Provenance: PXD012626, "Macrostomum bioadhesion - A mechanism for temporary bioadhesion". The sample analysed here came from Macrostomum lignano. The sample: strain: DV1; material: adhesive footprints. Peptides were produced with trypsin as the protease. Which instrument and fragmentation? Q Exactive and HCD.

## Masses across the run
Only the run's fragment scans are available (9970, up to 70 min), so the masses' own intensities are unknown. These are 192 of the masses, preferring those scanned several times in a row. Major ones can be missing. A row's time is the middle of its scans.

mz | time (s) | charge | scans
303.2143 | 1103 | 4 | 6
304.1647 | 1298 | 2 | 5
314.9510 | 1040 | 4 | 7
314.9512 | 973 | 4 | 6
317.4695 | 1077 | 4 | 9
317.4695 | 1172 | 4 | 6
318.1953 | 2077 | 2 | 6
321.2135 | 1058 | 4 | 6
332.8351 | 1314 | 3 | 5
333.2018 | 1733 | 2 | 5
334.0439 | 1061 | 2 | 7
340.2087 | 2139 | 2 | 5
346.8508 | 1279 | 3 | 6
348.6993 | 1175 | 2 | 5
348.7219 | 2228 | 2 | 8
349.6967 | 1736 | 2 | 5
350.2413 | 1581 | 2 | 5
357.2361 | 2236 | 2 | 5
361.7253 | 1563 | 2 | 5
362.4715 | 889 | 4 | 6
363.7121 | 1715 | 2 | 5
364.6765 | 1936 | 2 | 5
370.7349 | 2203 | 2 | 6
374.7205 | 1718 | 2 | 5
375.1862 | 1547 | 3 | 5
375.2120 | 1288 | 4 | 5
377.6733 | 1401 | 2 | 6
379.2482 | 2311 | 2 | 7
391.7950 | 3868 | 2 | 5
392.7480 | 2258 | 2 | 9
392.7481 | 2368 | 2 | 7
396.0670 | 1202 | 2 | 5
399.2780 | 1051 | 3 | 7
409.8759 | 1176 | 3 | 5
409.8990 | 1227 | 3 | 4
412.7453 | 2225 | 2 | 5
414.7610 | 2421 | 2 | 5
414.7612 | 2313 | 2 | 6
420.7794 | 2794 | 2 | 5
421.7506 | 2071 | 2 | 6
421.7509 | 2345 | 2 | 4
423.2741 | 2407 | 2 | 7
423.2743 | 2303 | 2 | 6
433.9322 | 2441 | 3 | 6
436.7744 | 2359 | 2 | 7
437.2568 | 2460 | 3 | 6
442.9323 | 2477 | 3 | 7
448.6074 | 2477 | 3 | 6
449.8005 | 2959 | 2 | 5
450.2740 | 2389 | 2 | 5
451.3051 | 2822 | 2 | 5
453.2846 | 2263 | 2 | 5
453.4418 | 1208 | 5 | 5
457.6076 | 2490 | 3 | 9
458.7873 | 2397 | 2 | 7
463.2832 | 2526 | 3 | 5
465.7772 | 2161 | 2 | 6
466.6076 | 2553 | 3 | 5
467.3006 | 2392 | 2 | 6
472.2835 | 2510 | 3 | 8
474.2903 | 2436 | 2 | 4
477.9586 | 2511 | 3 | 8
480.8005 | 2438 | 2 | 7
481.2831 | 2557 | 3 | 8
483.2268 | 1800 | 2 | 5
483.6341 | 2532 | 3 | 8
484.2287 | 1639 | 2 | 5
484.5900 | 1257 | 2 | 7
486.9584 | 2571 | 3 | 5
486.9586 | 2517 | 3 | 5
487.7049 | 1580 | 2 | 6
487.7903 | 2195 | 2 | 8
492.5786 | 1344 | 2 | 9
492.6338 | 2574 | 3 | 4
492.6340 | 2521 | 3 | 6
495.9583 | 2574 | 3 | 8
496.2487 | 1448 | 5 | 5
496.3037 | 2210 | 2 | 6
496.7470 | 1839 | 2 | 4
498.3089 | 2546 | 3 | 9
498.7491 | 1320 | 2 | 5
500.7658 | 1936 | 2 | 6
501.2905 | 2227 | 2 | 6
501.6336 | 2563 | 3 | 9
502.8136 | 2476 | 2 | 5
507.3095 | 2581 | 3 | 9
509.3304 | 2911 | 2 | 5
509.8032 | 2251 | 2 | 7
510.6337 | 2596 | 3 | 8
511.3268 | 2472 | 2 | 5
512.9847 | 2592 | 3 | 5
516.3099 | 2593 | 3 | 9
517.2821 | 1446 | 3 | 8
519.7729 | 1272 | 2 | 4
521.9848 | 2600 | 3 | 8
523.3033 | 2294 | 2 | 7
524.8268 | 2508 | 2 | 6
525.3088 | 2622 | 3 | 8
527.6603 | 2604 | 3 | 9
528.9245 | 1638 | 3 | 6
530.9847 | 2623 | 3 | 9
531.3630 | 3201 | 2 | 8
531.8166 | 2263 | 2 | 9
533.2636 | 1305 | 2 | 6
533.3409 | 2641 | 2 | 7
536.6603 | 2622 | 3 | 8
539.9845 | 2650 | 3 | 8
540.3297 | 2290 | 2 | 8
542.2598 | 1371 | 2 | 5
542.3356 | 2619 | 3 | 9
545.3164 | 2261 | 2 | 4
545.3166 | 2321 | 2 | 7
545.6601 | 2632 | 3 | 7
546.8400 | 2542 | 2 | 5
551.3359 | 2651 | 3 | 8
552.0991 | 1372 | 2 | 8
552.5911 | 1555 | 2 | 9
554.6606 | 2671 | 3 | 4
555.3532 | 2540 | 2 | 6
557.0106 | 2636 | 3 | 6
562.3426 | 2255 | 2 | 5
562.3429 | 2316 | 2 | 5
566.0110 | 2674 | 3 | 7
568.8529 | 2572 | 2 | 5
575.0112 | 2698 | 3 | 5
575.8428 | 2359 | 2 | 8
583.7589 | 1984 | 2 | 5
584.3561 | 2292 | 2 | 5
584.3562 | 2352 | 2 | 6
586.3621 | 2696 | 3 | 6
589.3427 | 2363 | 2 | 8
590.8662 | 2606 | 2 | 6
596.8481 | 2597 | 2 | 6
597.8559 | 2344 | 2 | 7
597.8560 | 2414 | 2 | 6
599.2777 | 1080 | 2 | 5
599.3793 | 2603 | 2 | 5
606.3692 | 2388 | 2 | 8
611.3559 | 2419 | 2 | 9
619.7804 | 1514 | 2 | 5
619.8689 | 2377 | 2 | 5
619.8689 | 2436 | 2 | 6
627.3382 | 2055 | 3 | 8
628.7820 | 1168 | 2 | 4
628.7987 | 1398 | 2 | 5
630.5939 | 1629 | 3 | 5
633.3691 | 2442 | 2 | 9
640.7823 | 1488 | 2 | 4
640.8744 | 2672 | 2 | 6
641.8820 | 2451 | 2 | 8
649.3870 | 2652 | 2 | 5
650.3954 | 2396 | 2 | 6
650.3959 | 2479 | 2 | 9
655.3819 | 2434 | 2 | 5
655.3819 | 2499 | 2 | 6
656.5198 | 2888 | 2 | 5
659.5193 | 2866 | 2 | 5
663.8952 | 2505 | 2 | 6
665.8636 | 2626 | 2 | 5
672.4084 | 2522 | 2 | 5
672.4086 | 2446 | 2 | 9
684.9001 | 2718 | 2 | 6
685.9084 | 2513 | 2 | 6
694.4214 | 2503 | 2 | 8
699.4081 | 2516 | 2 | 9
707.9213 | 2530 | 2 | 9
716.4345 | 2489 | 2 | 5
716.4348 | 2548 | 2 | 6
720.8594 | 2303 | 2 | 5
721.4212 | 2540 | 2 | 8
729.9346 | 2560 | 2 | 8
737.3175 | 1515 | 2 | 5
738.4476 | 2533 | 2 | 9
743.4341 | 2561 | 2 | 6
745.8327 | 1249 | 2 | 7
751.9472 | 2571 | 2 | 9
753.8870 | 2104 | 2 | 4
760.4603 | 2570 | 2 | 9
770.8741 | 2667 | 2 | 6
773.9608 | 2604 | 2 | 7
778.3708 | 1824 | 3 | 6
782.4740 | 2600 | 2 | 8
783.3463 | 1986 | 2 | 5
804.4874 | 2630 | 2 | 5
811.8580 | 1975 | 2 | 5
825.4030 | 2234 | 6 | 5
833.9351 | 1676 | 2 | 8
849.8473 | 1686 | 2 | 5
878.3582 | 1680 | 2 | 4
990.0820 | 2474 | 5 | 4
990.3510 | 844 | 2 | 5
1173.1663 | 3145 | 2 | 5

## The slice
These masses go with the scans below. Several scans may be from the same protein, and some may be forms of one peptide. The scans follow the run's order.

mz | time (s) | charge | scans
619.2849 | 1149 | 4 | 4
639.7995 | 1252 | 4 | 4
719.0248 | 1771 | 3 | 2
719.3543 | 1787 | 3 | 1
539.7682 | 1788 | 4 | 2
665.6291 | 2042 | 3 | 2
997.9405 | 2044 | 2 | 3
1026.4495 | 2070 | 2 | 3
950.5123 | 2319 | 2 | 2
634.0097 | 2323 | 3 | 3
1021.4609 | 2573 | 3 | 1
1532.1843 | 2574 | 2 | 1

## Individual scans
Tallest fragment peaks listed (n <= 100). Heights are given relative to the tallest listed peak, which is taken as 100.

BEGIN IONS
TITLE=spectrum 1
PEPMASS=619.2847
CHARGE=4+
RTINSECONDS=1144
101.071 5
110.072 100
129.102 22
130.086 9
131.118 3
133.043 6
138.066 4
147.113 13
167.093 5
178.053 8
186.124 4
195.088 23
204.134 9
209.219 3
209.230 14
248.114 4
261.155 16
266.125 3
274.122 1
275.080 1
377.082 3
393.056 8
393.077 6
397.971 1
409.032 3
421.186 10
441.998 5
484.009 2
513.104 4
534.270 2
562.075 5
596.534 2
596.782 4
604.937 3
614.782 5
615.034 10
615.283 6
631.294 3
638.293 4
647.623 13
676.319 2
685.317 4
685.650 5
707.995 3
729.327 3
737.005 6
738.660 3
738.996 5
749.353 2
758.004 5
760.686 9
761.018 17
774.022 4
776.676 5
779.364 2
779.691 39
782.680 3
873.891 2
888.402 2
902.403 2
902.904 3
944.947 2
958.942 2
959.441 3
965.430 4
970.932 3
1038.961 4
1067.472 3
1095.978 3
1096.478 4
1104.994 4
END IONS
Ions assigned:
147.113	y1
204.134	y2
261.155	y3
421.186	y4
534.270	y5
631.294	y16+++
707.995	y18+++
1104.994	y19++
737.005	y19+++
760.686	y20+++
779.691	y21+++
195.088	b2
266.125	b3
604.937	b16+++
970.932	b17++
647.623	b17+++
685.317	b18+++
738.660	b19+++
776.676	b21+++
129.102	y1-H2O
130.086	y1-NH3
186.124	y2-H2O
248.114	b3-H2O
167.093	a2
614.782	prec-H2O++++
615.034	prec-NH3++++
274.122	internal IC[+57.0215]
275.080	internal C[+57.0215]N
101.071	immonium Q
110.072	immonium H
133.043	immonium C(cam)
615.283	prec-NH3++++ M+1
685.650	b18+++ M+1
738.996	b19+++ M+1
761.018	y20+++ M+1
Top hit: HGASTEC[+57.0215]NLRC[+57.0215]RGNAQQIC[+57.0215]GGK - 0.98
Source protein: WSC domain-containing protein (BOX15_Mlig032065g1, A0A267G580)

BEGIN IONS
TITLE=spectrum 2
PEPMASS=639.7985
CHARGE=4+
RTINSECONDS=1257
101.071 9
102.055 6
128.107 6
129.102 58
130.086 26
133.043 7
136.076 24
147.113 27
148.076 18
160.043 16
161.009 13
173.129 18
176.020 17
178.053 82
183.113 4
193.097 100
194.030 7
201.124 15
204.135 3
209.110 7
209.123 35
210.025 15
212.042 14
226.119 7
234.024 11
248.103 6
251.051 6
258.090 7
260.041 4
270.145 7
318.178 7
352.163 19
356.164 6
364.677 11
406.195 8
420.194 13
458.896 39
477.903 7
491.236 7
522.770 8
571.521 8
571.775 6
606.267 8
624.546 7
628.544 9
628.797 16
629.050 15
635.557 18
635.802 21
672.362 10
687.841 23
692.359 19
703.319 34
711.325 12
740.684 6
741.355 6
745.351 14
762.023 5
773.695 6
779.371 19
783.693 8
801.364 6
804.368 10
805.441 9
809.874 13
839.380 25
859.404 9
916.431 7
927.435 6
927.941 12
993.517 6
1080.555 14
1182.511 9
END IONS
Ions assigned:
147.113	y1
318.178	y3
606.267	y5
703.319	y6
352.163	y6++
687.841	y11++
458.896	y11+++
745.351	y12++
809.874	y13++
859.404	y14++
741.355	y18+++
779.371	y19+++
491.236	b3
711.325	b5
356.164	b5++
839.380	b6
420.194	b6++
1182.511	b9
927.435	b14++
129.102	y1-H2O
130.086	y1-NH3
801.364	y13-NH3++
193.097	a1
258.090	internal PC[+57.0215]
101.071	immonium Q
102.055	immonium E
133.043	immonium C(cam)
136.076	immonium Y
927.941	b14++ M+1
Top hit: [+57.0215]-YNRYGQVEDVRC[+57.0215]QKPC[+57.0215]QGNK - 0.80
Source protein: WSC domain-containing protein (BOX15_Mlig032065g1, A0A267G580), if the peptide is right

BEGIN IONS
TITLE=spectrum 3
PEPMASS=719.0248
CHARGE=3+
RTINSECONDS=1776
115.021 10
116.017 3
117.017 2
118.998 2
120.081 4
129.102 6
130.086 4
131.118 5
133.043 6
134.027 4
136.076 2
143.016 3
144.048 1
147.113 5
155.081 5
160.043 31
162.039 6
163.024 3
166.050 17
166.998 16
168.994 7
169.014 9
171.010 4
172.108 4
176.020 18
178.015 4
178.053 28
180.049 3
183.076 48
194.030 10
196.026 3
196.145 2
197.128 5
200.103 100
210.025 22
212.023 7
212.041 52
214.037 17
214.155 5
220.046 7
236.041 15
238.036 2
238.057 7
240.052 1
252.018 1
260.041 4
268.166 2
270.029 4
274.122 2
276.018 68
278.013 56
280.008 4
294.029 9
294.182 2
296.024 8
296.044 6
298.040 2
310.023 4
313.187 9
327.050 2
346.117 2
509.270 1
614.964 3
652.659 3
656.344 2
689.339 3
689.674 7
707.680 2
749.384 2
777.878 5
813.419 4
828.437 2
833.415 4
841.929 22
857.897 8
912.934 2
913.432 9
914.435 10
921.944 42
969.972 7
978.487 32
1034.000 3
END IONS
Ions assigned:
147.113	y1
294.182	y2
509.270	y4
828.437	y6
656.344	y10++
749.384	y11++
813.419	y13++
841.929	y14++
921.944	y15++
614.964	y15+++
978.487	y16++
652.659	y16+++
200.103	b2
313.187	b3
129.102	y1-H2O
130.086	y1-NH3
833.415	y14-NH3++
912.934	y15-H2O++
913.432	y15-NH3++
969.972	y16-NH3++
1034.000	y17-NH3++
183.076	b2-NH3
172.108	a2
346.117	internal C[+57.0215]GGA
120.081	immonium F
133.043	immonium C(cam)
136.076	immonium Y
Top hit: AQIC[+57.0215]GGAWRNNVYRTNFK - 0.99
Source protein: WSC domain-containing protein (BOX15_Mlig032065g1, A0A267G580)

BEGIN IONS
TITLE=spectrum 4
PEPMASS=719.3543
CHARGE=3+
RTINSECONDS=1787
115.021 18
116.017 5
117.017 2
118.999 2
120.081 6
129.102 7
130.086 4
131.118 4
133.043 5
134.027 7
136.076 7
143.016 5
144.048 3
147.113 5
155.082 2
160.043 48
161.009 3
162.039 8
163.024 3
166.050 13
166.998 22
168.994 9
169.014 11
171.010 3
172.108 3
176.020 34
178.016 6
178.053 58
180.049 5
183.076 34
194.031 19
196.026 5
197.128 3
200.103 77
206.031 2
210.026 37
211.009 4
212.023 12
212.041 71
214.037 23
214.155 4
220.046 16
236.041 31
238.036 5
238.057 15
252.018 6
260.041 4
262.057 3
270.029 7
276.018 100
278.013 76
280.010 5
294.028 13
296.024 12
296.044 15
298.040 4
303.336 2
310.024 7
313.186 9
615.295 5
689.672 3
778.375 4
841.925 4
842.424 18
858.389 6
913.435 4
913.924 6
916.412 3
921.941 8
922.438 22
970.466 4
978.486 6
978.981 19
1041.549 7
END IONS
Against scan 3, this peptide measures about 0.99 Da heavier. Recurring here: that scan's b2, b3 and y1. Shifted by that mass, divided by the ion's charge: scan 3's y14++ to 842.424, y15++ to 922.438, y15+++ to 615.295, y16++ to 978.981.
Ions assigned:
147.113	y1
1041.549	y8
842.424	y14++
922.438	y15++
615.295	y15+++
978.981	y16++
200.103	b2
313.186	b3
129.102	y1-H2O
130.086	y1-NH3
913.435	y15-H2O++
913.924	y15-NH3++
970.466	y16-NH3++
183.076	b2-NH3
172.108	a2
120.081	immonium F
133.043	immonium C(cam)
136.076	immonium Y
Top hit: AQIC[+57.0215]GGAWRN[+0.9840]NVYRTNFK - 0.75
Source protein: WSC domain-containing protein (BOX15_Mlig032065g1, A0A267G580), if the peptide is right

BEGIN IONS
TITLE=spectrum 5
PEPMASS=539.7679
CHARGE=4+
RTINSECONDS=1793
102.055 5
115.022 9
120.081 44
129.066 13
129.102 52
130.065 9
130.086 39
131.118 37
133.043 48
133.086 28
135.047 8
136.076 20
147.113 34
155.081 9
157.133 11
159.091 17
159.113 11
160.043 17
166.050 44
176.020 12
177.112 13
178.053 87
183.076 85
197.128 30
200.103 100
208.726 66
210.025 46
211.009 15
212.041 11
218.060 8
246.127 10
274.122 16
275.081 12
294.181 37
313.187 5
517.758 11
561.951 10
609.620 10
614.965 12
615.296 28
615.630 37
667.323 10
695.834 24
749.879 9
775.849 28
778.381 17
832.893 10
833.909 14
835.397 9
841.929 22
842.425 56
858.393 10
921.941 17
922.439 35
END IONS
Ions assigned:
147.113	y1
294.181	y2
749.879	y11++
842.425	y14++
561.951	y14+++
922.439	y15++
615.296	y15+++
200.103	b2
313.187	b3
129.102	y1-H2O
130.086	y1-NH3
833.909	y14-NH3++
183.076	b2-NH3
275.081	internal C[+57.0215]GG
120.081	immonium F
133.043	immonium C(cam)
136.076	immonium Y
159.091	immonium W
615.630	y15+++ M+1
Top hit: AQIC[+57.0215]GGAWRNNVYRTN[+0.9840]FK - 0.30; or AQIC[+57.0215]GGAWRN[+0.9840]NVYRTNFK - 0.25; or AQIC[+57.0215]GGAWRNN[+0.9840]VYRTNFK - 0.20
The peaks do not settle the modification site.
Source protein: WSC domain-containing protein (BOX15_Mlig032065g1, A0A267G580), if the peptide is right

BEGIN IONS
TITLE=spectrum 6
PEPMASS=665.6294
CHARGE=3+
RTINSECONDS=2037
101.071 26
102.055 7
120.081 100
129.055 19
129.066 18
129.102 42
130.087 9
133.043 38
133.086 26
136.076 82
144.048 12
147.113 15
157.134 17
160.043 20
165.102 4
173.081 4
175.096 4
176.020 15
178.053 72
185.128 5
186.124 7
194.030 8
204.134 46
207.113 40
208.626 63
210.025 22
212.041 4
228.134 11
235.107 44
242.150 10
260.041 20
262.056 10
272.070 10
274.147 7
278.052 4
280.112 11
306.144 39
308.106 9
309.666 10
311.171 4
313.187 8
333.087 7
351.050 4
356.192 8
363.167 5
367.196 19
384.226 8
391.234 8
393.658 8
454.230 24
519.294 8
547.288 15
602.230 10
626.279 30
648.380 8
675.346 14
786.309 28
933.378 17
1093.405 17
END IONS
Ions assigned:
147.113	y1
204.134	y2
367.196	y3
454.230	y4
626.279	y6
786.309	y7
393.658	y7++
933.378	y8
1093.405	y9
235.107	b2
306.144	b3
547.288	b5
675.346	b7
129.102	y1-H2O
130.087	y1-NH3
186.124	y2-H2O
602.230	y10-H2O++
207.113	a2
519.294	a5
129.066	internal AG
157.134	internal AL-CO
185.128	internal AL
228.134	internal VQ
242.150	internal LQ
280.112	internal C[+57.0215]F-CO
308.106	internal C[+57.0215]F
313.187	internal ALQ
333.087	internal C[+57.0215]GD
356.192	internal QAGV
384.226	internal AALQ
101.071	immonium Q
120.081	immonium F
133.043	immonium C(cam)
136.076	immonium Y
Top hit: YAALQAGVQC[+57.0215]FC[+57.0215]GDSYGK - 0.99
Source protein: WSC domain-containing protein (BOX15_Mlig032065g1, A0A267G580)

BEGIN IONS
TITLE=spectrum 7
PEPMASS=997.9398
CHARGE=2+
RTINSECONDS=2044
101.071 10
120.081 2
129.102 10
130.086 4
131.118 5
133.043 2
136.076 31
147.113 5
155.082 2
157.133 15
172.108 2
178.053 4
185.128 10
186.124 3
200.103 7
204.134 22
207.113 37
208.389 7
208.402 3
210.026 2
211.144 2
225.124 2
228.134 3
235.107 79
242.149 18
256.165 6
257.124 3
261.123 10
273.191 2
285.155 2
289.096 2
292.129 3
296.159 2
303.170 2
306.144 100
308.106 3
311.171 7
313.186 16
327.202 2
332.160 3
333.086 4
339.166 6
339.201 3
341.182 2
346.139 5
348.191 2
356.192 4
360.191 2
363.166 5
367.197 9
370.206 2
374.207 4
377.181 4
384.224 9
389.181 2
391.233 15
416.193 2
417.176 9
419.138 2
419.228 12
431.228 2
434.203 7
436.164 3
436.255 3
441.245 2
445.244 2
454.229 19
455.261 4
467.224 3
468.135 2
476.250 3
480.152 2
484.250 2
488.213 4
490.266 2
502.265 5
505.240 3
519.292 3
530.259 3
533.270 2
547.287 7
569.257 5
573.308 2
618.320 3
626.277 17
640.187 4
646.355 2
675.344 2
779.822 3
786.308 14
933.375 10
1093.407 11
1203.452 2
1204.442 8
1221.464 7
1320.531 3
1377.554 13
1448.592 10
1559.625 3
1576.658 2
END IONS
The same neutral mass as scan 6, in a different charge state and at about the same time. Shared peaks include scan 6's y1, y2, y3, y4, y6, y7, y8 and y9.
Ions assigned:
147.113	y1
204.134	y2
367.197	y3
454.229	y4
569.257	y5
626.277	y6
786.308	y7
933.375	y8
1093.407	y9
1221.464	y10
1320.531	y11
1377.554	y12
1448.592	y13
1576.658	y14
235.107	b2
306.144	b3
419.228	b4
547.287	b5
618.320	b6
675.344	b7
129.102	y1-H2O
130.086	y1-NH3
186.124	y2-H2O
1203.452	y10-H2O
1204.442	y10-NH3
1559.625	y14-NH3
779.822	y14-H2O++
530.259	b5-NH3
207.113	a2
391.233	a4
519.292	a5
157.133	internal AL-CO
172.108	internal QA-CO
185.128	internal AL
200.103	internal QA
228.134	internal VQ
242.149	internal LQ
256.165	internal AAL
257.124	internal QAG
285.155	internal GVQ
289.096	internal QC[+57.0215]
308.106	internal C[+57.0215]F
313.186	internal ALQ
333.086	internal C[+57.0215]GD
356.192	internal QAGV
370.206	internal LQAG
384.224	internal AALQ
436.164	internal QC[+57.0215]F
468.135	internal C[+57.0215]FC[+57.0215]
480.152	internal FC[+57.0215]GD
101.071	immonium Q
120.081	immonium F
133.043	immonium C(cam)
136.076	immonium Y
Top hit: YAALQAGVQC[+57.0215]FC[+57.0215]GDSYGK - 0.99
Source protein: WSC domain-containing protein (BOX15_Mlig032065g1, A0A267G580)

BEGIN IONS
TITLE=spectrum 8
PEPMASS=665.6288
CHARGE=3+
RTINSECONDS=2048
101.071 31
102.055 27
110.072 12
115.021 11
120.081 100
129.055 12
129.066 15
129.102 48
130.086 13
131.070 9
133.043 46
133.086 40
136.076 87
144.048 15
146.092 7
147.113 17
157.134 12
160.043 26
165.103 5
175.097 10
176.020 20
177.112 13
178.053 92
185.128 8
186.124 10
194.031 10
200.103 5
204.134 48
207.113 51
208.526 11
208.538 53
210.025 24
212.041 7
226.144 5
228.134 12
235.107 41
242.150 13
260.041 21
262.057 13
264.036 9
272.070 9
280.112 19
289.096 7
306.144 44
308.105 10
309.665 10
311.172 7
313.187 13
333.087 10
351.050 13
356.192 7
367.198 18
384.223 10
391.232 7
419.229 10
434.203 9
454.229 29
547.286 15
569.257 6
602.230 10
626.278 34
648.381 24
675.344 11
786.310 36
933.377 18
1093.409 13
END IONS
The same neutral mass as scan 7, at another charge and at about the same time. The peaks in common include scan 7's y2, y3, y4, y5, y6, y7, y8 and y9.
Ions assigned:
147.113	y1
204.134	y2
367.198	y3
454.229	y4
569.257	y5
626.278	y6
786.310	y7
933.377	y8
1093.409	y9
235.107	b2
306.144	b3
419.229	b4
547.286	b5
675.344	b7
129.102	y1-H2O
130.086	y1-NH3
186.124	y2-H2O
602.230	y10-H2O++
207.113	a2
391.232	a4
129.066	internal AG
157.134	internal AL-CO
185.128	internal AL
200.103	internal QA
228.134	internal VQ
242.150	internal LQ
280.112	internal C[+57.0215]F-CO
289.096	internal QC[+57.0215]
308.105	internal C[+57.0215]F
313.187	internal ALQ
333.087	internal C[+57.0215]GD
356.192	internal QAGV
384.223	internal AALQ
101.071	immonium Q
120.081	immonium F
133.043	immonium C(cam)
136.076	immonium Y
Top hit: YAALQAGVQC[+57.0215]FC[+57.0215]GDSYGK - 0.99
Source protein: WSC domain-containing protein (BOX15_Mlig032065g1, A0A267G580)

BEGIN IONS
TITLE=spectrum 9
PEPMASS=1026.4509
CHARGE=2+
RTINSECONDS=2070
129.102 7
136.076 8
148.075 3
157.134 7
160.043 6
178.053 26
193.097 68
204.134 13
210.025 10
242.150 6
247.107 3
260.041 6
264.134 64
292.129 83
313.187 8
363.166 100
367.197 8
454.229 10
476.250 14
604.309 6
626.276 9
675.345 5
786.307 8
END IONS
Relative to scan 6, this peptide measures about 57.02 Da heavier. Shared peaks include that scan's y2, y3, y4, y6 and y7. Shifted by that mass: scan 6's b2 to 292.129, b3 to 363.166, b5 to 604.309.
Ions assigned:
204.134	y2
367.197	y3
454.229	y4
626.276	y6
786.307	y7
292.129	b2
363.166	b3
476.250	b4
604.309	b5
675.345	b6
129.102	y1-H2O
193.097	a1
264.134	a2
242.150	internal LQ
313.187	internal ALQ
136.076	immonium Y
Top hit: [+57.0215]-YAALQAGVQC[+57.0215]FC[+57.0215]GDSYGK - 0.75
Source protein: WSC domain-containing protein (BOX15_Mlig032065g1, A0A267G580), if the peptide is right

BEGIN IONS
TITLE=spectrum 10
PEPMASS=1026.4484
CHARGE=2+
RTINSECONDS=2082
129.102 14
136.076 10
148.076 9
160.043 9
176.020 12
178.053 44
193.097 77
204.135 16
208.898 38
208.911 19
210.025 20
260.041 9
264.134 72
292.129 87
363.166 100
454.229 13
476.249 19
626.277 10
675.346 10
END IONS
Ions assigned:
204.135	y2
454.229	y4
626.277	y6
292.129	b2
363.166	b3
476.249	b4
675.346	b6
129.102	y1-H2O
193.097	a1
264.134	a2
136.076	immonium Y
Top hit: [+57.0215]-YAALQAGVQC[+57.0215]FC[+57.0215]GDSYGK - 0.40
Source protein: WSC domain-containing protein (BOX15_Mlig032065g1, A0A267G580), if the peptide is right

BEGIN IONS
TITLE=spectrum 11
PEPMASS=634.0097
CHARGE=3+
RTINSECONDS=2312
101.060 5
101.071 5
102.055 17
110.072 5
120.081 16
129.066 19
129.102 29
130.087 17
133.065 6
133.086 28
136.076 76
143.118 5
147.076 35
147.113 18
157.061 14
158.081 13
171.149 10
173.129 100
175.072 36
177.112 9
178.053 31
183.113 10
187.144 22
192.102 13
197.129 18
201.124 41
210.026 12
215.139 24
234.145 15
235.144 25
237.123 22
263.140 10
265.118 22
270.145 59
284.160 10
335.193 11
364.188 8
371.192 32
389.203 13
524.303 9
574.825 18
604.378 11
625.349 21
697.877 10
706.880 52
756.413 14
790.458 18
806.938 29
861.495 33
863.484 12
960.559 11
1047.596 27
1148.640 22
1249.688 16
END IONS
Ions assigned:
147.113	y1
234.145	y2
335.193	y3
604.378	y5
790.458	y6
861.495	y7
960.559	y8
1047.596	y9
524.303	y9++
1148.640	y10
574.825	y10++
1249.688	y11
625.349	y11++
706.880	y12++
756.413	y13++
806.938	y14++
863.484	y15++
175.072	b2
389.203	b4
129.102	y1-H2O
130.087	y1-NH3
697.877	y12-H2O++
157.061	b2-H2O
270.145	b3-H2O
371.192	b4-H2O
147.076	a2
173.129	internal SI-CO
183.113	internal SI-H2O
187.144	internal IT-CO
197.129	internal IT-H2O
201.124	internal SI
215.139	internal IT
235.144	internal VY-CO
237.123	internal YT-CO
263.140	internal VY
265.118	internal YT
364.188	internal TVY
136.076	immonium Y
Top hit: SSITVYTTSVAWRLTSK - 0.99
Source protein: WSC domain-containing protein (BOX15_Mlig032065g1, A0A267G580)

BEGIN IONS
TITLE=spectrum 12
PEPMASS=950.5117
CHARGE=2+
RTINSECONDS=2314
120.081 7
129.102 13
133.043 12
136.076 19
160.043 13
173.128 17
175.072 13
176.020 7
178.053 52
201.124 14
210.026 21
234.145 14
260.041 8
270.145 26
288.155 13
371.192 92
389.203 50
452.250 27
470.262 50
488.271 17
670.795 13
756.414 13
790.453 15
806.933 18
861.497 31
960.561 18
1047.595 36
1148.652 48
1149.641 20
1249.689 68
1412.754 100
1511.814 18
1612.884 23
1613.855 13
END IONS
The same neutral mass as scan 11, in a different charge state and at about the same time. Recurring here: scan 11's y6, y7, y8, y9, y10, y11, y13++ and y14++.
Ions assigned:
234.145	y2
790.453	y6
861.497	y7
960.561	y8
1047.595	y9
1148.652	y10
1249.689	y11
1412.754	y12
1511.814	y13
756.414	y13++
806.933	y14++
175.072	b2
288.155	b3
389.203	b4
488.271	b5
129.102	y1-H2O
270.145	b3-H2O
371.192	b4-H2O
470.262	b5-H2O
173.128	internal SI-CO
201.124	internal SI
136.076	immonium Y
Top hit: SSITVYTTSVAWRLTSK - 0.99
Source protein: WSC domain-containing protein (BOX15_Mlig032065g1, A0A267G580)

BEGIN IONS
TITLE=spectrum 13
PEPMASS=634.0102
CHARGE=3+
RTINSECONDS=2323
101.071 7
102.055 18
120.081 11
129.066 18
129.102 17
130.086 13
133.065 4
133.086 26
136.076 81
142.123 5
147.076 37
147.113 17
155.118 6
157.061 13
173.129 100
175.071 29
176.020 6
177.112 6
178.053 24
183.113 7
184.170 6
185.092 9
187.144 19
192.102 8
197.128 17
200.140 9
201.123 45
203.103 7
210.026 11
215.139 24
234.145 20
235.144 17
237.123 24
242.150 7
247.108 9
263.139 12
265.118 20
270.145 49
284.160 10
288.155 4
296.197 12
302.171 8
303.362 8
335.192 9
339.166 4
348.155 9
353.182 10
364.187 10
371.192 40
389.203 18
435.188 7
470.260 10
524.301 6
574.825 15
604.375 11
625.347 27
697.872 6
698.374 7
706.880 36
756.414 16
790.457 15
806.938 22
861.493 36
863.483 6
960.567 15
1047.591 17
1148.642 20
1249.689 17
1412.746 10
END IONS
The same neutral mass as scan 12, at another charge and at about the same time. The peaks in common include scan 12's y7, y8, y9, y10, y11, y12, y13++ and y14++.
Ions assigned:
147.113	y1
234.145	y2
335.192	y3
604.375	y5
790.457	y6
861.493	y7
960.567	y8
1047.591	y9
524.301	y9++
1148.642	y10
574.825	y10++
1249.689	y11
625.347	y11++
1412.746	y12
706.880	y12++
756.414	y13++
806.938	y14++
863.483	y15++
175.071	b2
288.155	b3
389.203	b4
129.102	y1-H2O
130.086	y1-NH3
697.872	y12-H2O++
157.061	b2-H2O
270.145	b3-H2O
371.192	b4-H2O
470.260	b5-H2O
147.076	a2
173.129	internal SI-CO
183.113	internal SI-H2O
185.092	internal TT-H2O
187.144	internal IT-CO
197.128	internal IT-H2O
201.123	internal SI
203.103	internal TT
215.139	internal IT
235.144	internal VY-CO
237.123	internal YT-CO
247.108	internal YT-H2O
263.139	internal VY
265.118	internal YT
284.160	internal SIT-H2O
302.171	internal SIT
364.187	internal TVY
136.076	immonium Y
698.374	y12-H2O++ M+1
Top hit: SSITVYTTSVAWRLTSK - 0.99
Source protein: WSC domain-containing protein (BOX15_Mlig032065g1, A0A267G580)

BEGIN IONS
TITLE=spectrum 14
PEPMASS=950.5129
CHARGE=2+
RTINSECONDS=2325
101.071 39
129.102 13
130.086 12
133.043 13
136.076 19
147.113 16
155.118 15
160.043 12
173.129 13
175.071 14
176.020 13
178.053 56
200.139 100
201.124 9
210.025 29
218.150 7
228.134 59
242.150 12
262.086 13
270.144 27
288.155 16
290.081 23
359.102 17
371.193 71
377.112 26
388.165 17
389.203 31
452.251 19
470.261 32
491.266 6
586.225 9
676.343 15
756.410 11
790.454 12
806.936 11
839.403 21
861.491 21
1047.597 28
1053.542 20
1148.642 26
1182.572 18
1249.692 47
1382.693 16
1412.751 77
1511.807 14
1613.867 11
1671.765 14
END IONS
Same precursor as scan 12 and at about the same time. The peaks in common include that scan's y7, y9, y10, y11, y12, y13, y13++ and y14++.
Ions assigned:
147.113	y1
790.454	y6
861.491	y7
1047.597	y9
1148.642	y10
1249.692	y11
1412.751	y12
1511.807	y13
756.410	y13++
806.936	y14++
175.071	b2
288.155	b3
389.203	b4
129.102	y1-H2O
130.086	y1-NH3
270.144	b3-H2O
371.193	b4-H2O
470.261	b5-H2O
173.129	internal SI-CO
201.124	internal SI
136.076	immonium Y
Top hit: SSITVYTTSVAWRLTSK - 0.99
Source protein: WSC domain-containing protein (BOX15_Mlig032065g1, A0A267G580)

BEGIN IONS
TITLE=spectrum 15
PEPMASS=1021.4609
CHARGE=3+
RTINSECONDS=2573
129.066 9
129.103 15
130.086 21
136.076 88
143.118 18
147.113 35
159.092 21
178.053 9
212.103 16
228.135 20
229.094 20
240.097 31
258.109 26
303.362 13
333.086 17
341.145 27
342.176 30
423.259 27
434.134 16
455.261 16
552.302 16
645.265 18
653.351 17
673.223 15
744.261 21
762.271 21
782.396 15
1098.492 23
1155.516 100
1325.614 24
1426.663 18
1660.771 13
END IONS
Ions assigned:
147.113	y1
423.259	y3
552.302	y4
653.351	y5
782.396	y6
1098.492	y9
1155.516	y10
1325.614	y12
1426.663	y13
1660.771	y15
258.109	b2
762.271	b7
129.103	y1-H2O
130.086	y1-NH3
240.097	b2-H2O
341.145	b3-H2O
673.223	b6-H2O
744.261	b7-H2O
228.135	internal LN
229.094	internal NN
333.086	internal C[+57.0215]GD
342.176	internal LNN
434.134	internal TC[+57.0215]GD
455.261	internal LNNI
136.076	immonium Y
159.092	immonium W
Top hit: EQTC[+57.0215]GDAWLNNIYATGIGSNDETEYIK - 0.90
Source protein: WSC domain-containing protein (BOX15_Mlig032065g1, A0A267G580)

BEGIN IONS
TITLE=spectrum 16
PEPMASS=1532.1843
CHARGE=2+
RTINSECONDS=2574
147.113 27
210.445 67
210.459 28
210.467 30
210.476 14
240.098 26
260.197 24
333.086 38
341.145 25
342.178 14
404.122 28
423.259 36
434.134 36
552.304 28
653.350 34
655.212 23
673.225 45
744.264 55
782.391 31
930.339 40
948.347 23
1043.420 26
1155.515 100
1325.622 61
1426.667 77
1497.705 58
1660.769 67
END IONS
Ions assigned:
147.113	y1
260.197	y2
423.259	y3
552.304	y4
653.350	y5
782.391	y6
1155.515	y10
1325.622	y12
1426.667	y13
1497.705	y14
1660.769	y15
948.347	b8
240.098	b2-H2O
341.145	b3-H2O
673.225	b6-H2O
744.264	b7-H2O
930.339	b8-H2O
1043.420	b9-H2O
333.086	internal C[+57.0215]GD
342.178	internal LNN
404.122	internal C[+57.0215]GDA
434.134	internal TC[+57.0215]GD
Top hit: EQTC[+57.0215]GDAWLNNIYATGIGSNDETEYIK at M+1 - 0.75; or EQTC[+57.0215]GDAWLNN[+0.9840]IYATGIGSNDETEYIK - 0.05; or EQTC[+57.0215]GDAWLN[+0.9840]NIYATGIGSNDETEYIK - 0.05
A deamidated peptide is hard to tell from a heavier isotope of the unmodified one.
Source protein: WSC domain-containing protein (BOX15_Mlig032065g1, A0A267G580)

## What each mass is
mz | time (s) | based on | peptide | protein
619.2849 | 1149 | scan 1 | HGASTEC[+57.0215]NLRC[+57.0215]RGNAQQIC[+57.0215]GGK | WSC domain-containing protein (A0A267G580)
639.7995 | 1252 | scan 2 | [+57.0215]-YNRYGQVEDVRC[+57.0215]QKPC[+57.0215]QGNK (uncertain) | WSC domain-containing protein (A0A267G580), if the peptide is right
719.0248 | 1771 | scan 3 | AQIC[+57.0215]GGAWRNNVYRTNFK | WSC domain-containing protein (A0A267G580)
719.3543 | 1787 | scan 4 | AQIC[+57.0215]GGAWRN[+0.9840]NVYRTNFK (uncertain) | WSC domain-containing protein (A0A267G580), if the peptide is right
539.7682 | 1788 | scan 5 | AQIC[+57.0215]GGAWRNNVYRTN[+0.9840]FK (only a guess) | WSC domain-containing protein (A0A267G580), if the peptide is right
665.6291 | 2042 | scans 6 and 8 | YAALQAGVQC[+57.0215]FC[+57.0215]GDSYGK | WSC domain-containing protein (A0A267G580)
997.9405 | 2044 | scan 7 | YAALQAGVQC[+57.0215]FC[+57.0215]GDSYGK | WSC domain-containing protein (A0A267G580)
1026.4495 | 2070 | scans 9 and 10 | [+57.0215]-YAALQAGVQC[+57.0215]FC[+57.0215]GDSYGK (uncertain) | WSC domain-containing protein (A0A267G580), if the peptide is right
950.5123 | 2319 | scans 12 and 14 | SSITVYTTSVAWRLTSK | WSC domain-containing protein (A0A267G580)
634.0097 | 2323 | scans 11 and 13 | SSITVYTTSVAWRLTSK | WSC domain-containing protein (A0A267G580)
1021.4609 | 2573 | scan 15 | EQTC[+57.0215]GDAWLNNIYATGIGSNDETEYIK | WSC domain-containing protein (A0A267G580)
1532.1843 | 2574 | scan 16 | EQTC[+57.0215]GDAWLNNIYATGIGSNDETEYIK at M+1 (uncertain) | WSC domain-containing protein (A0A267G580)

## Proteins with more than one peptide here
- Scans 1, 3, 6, 7, 8, 11, 12, 13, 14, 15 and 16: 5 peptides of WSC domain-containing protein (BOX15_Mlig032065g1, A0A267G580). These scans cover residues 808-834, 953-1009 and 1080-1097 of its 1483 residues. Scans 2, 4, 5, 9 and 10 may belong here too.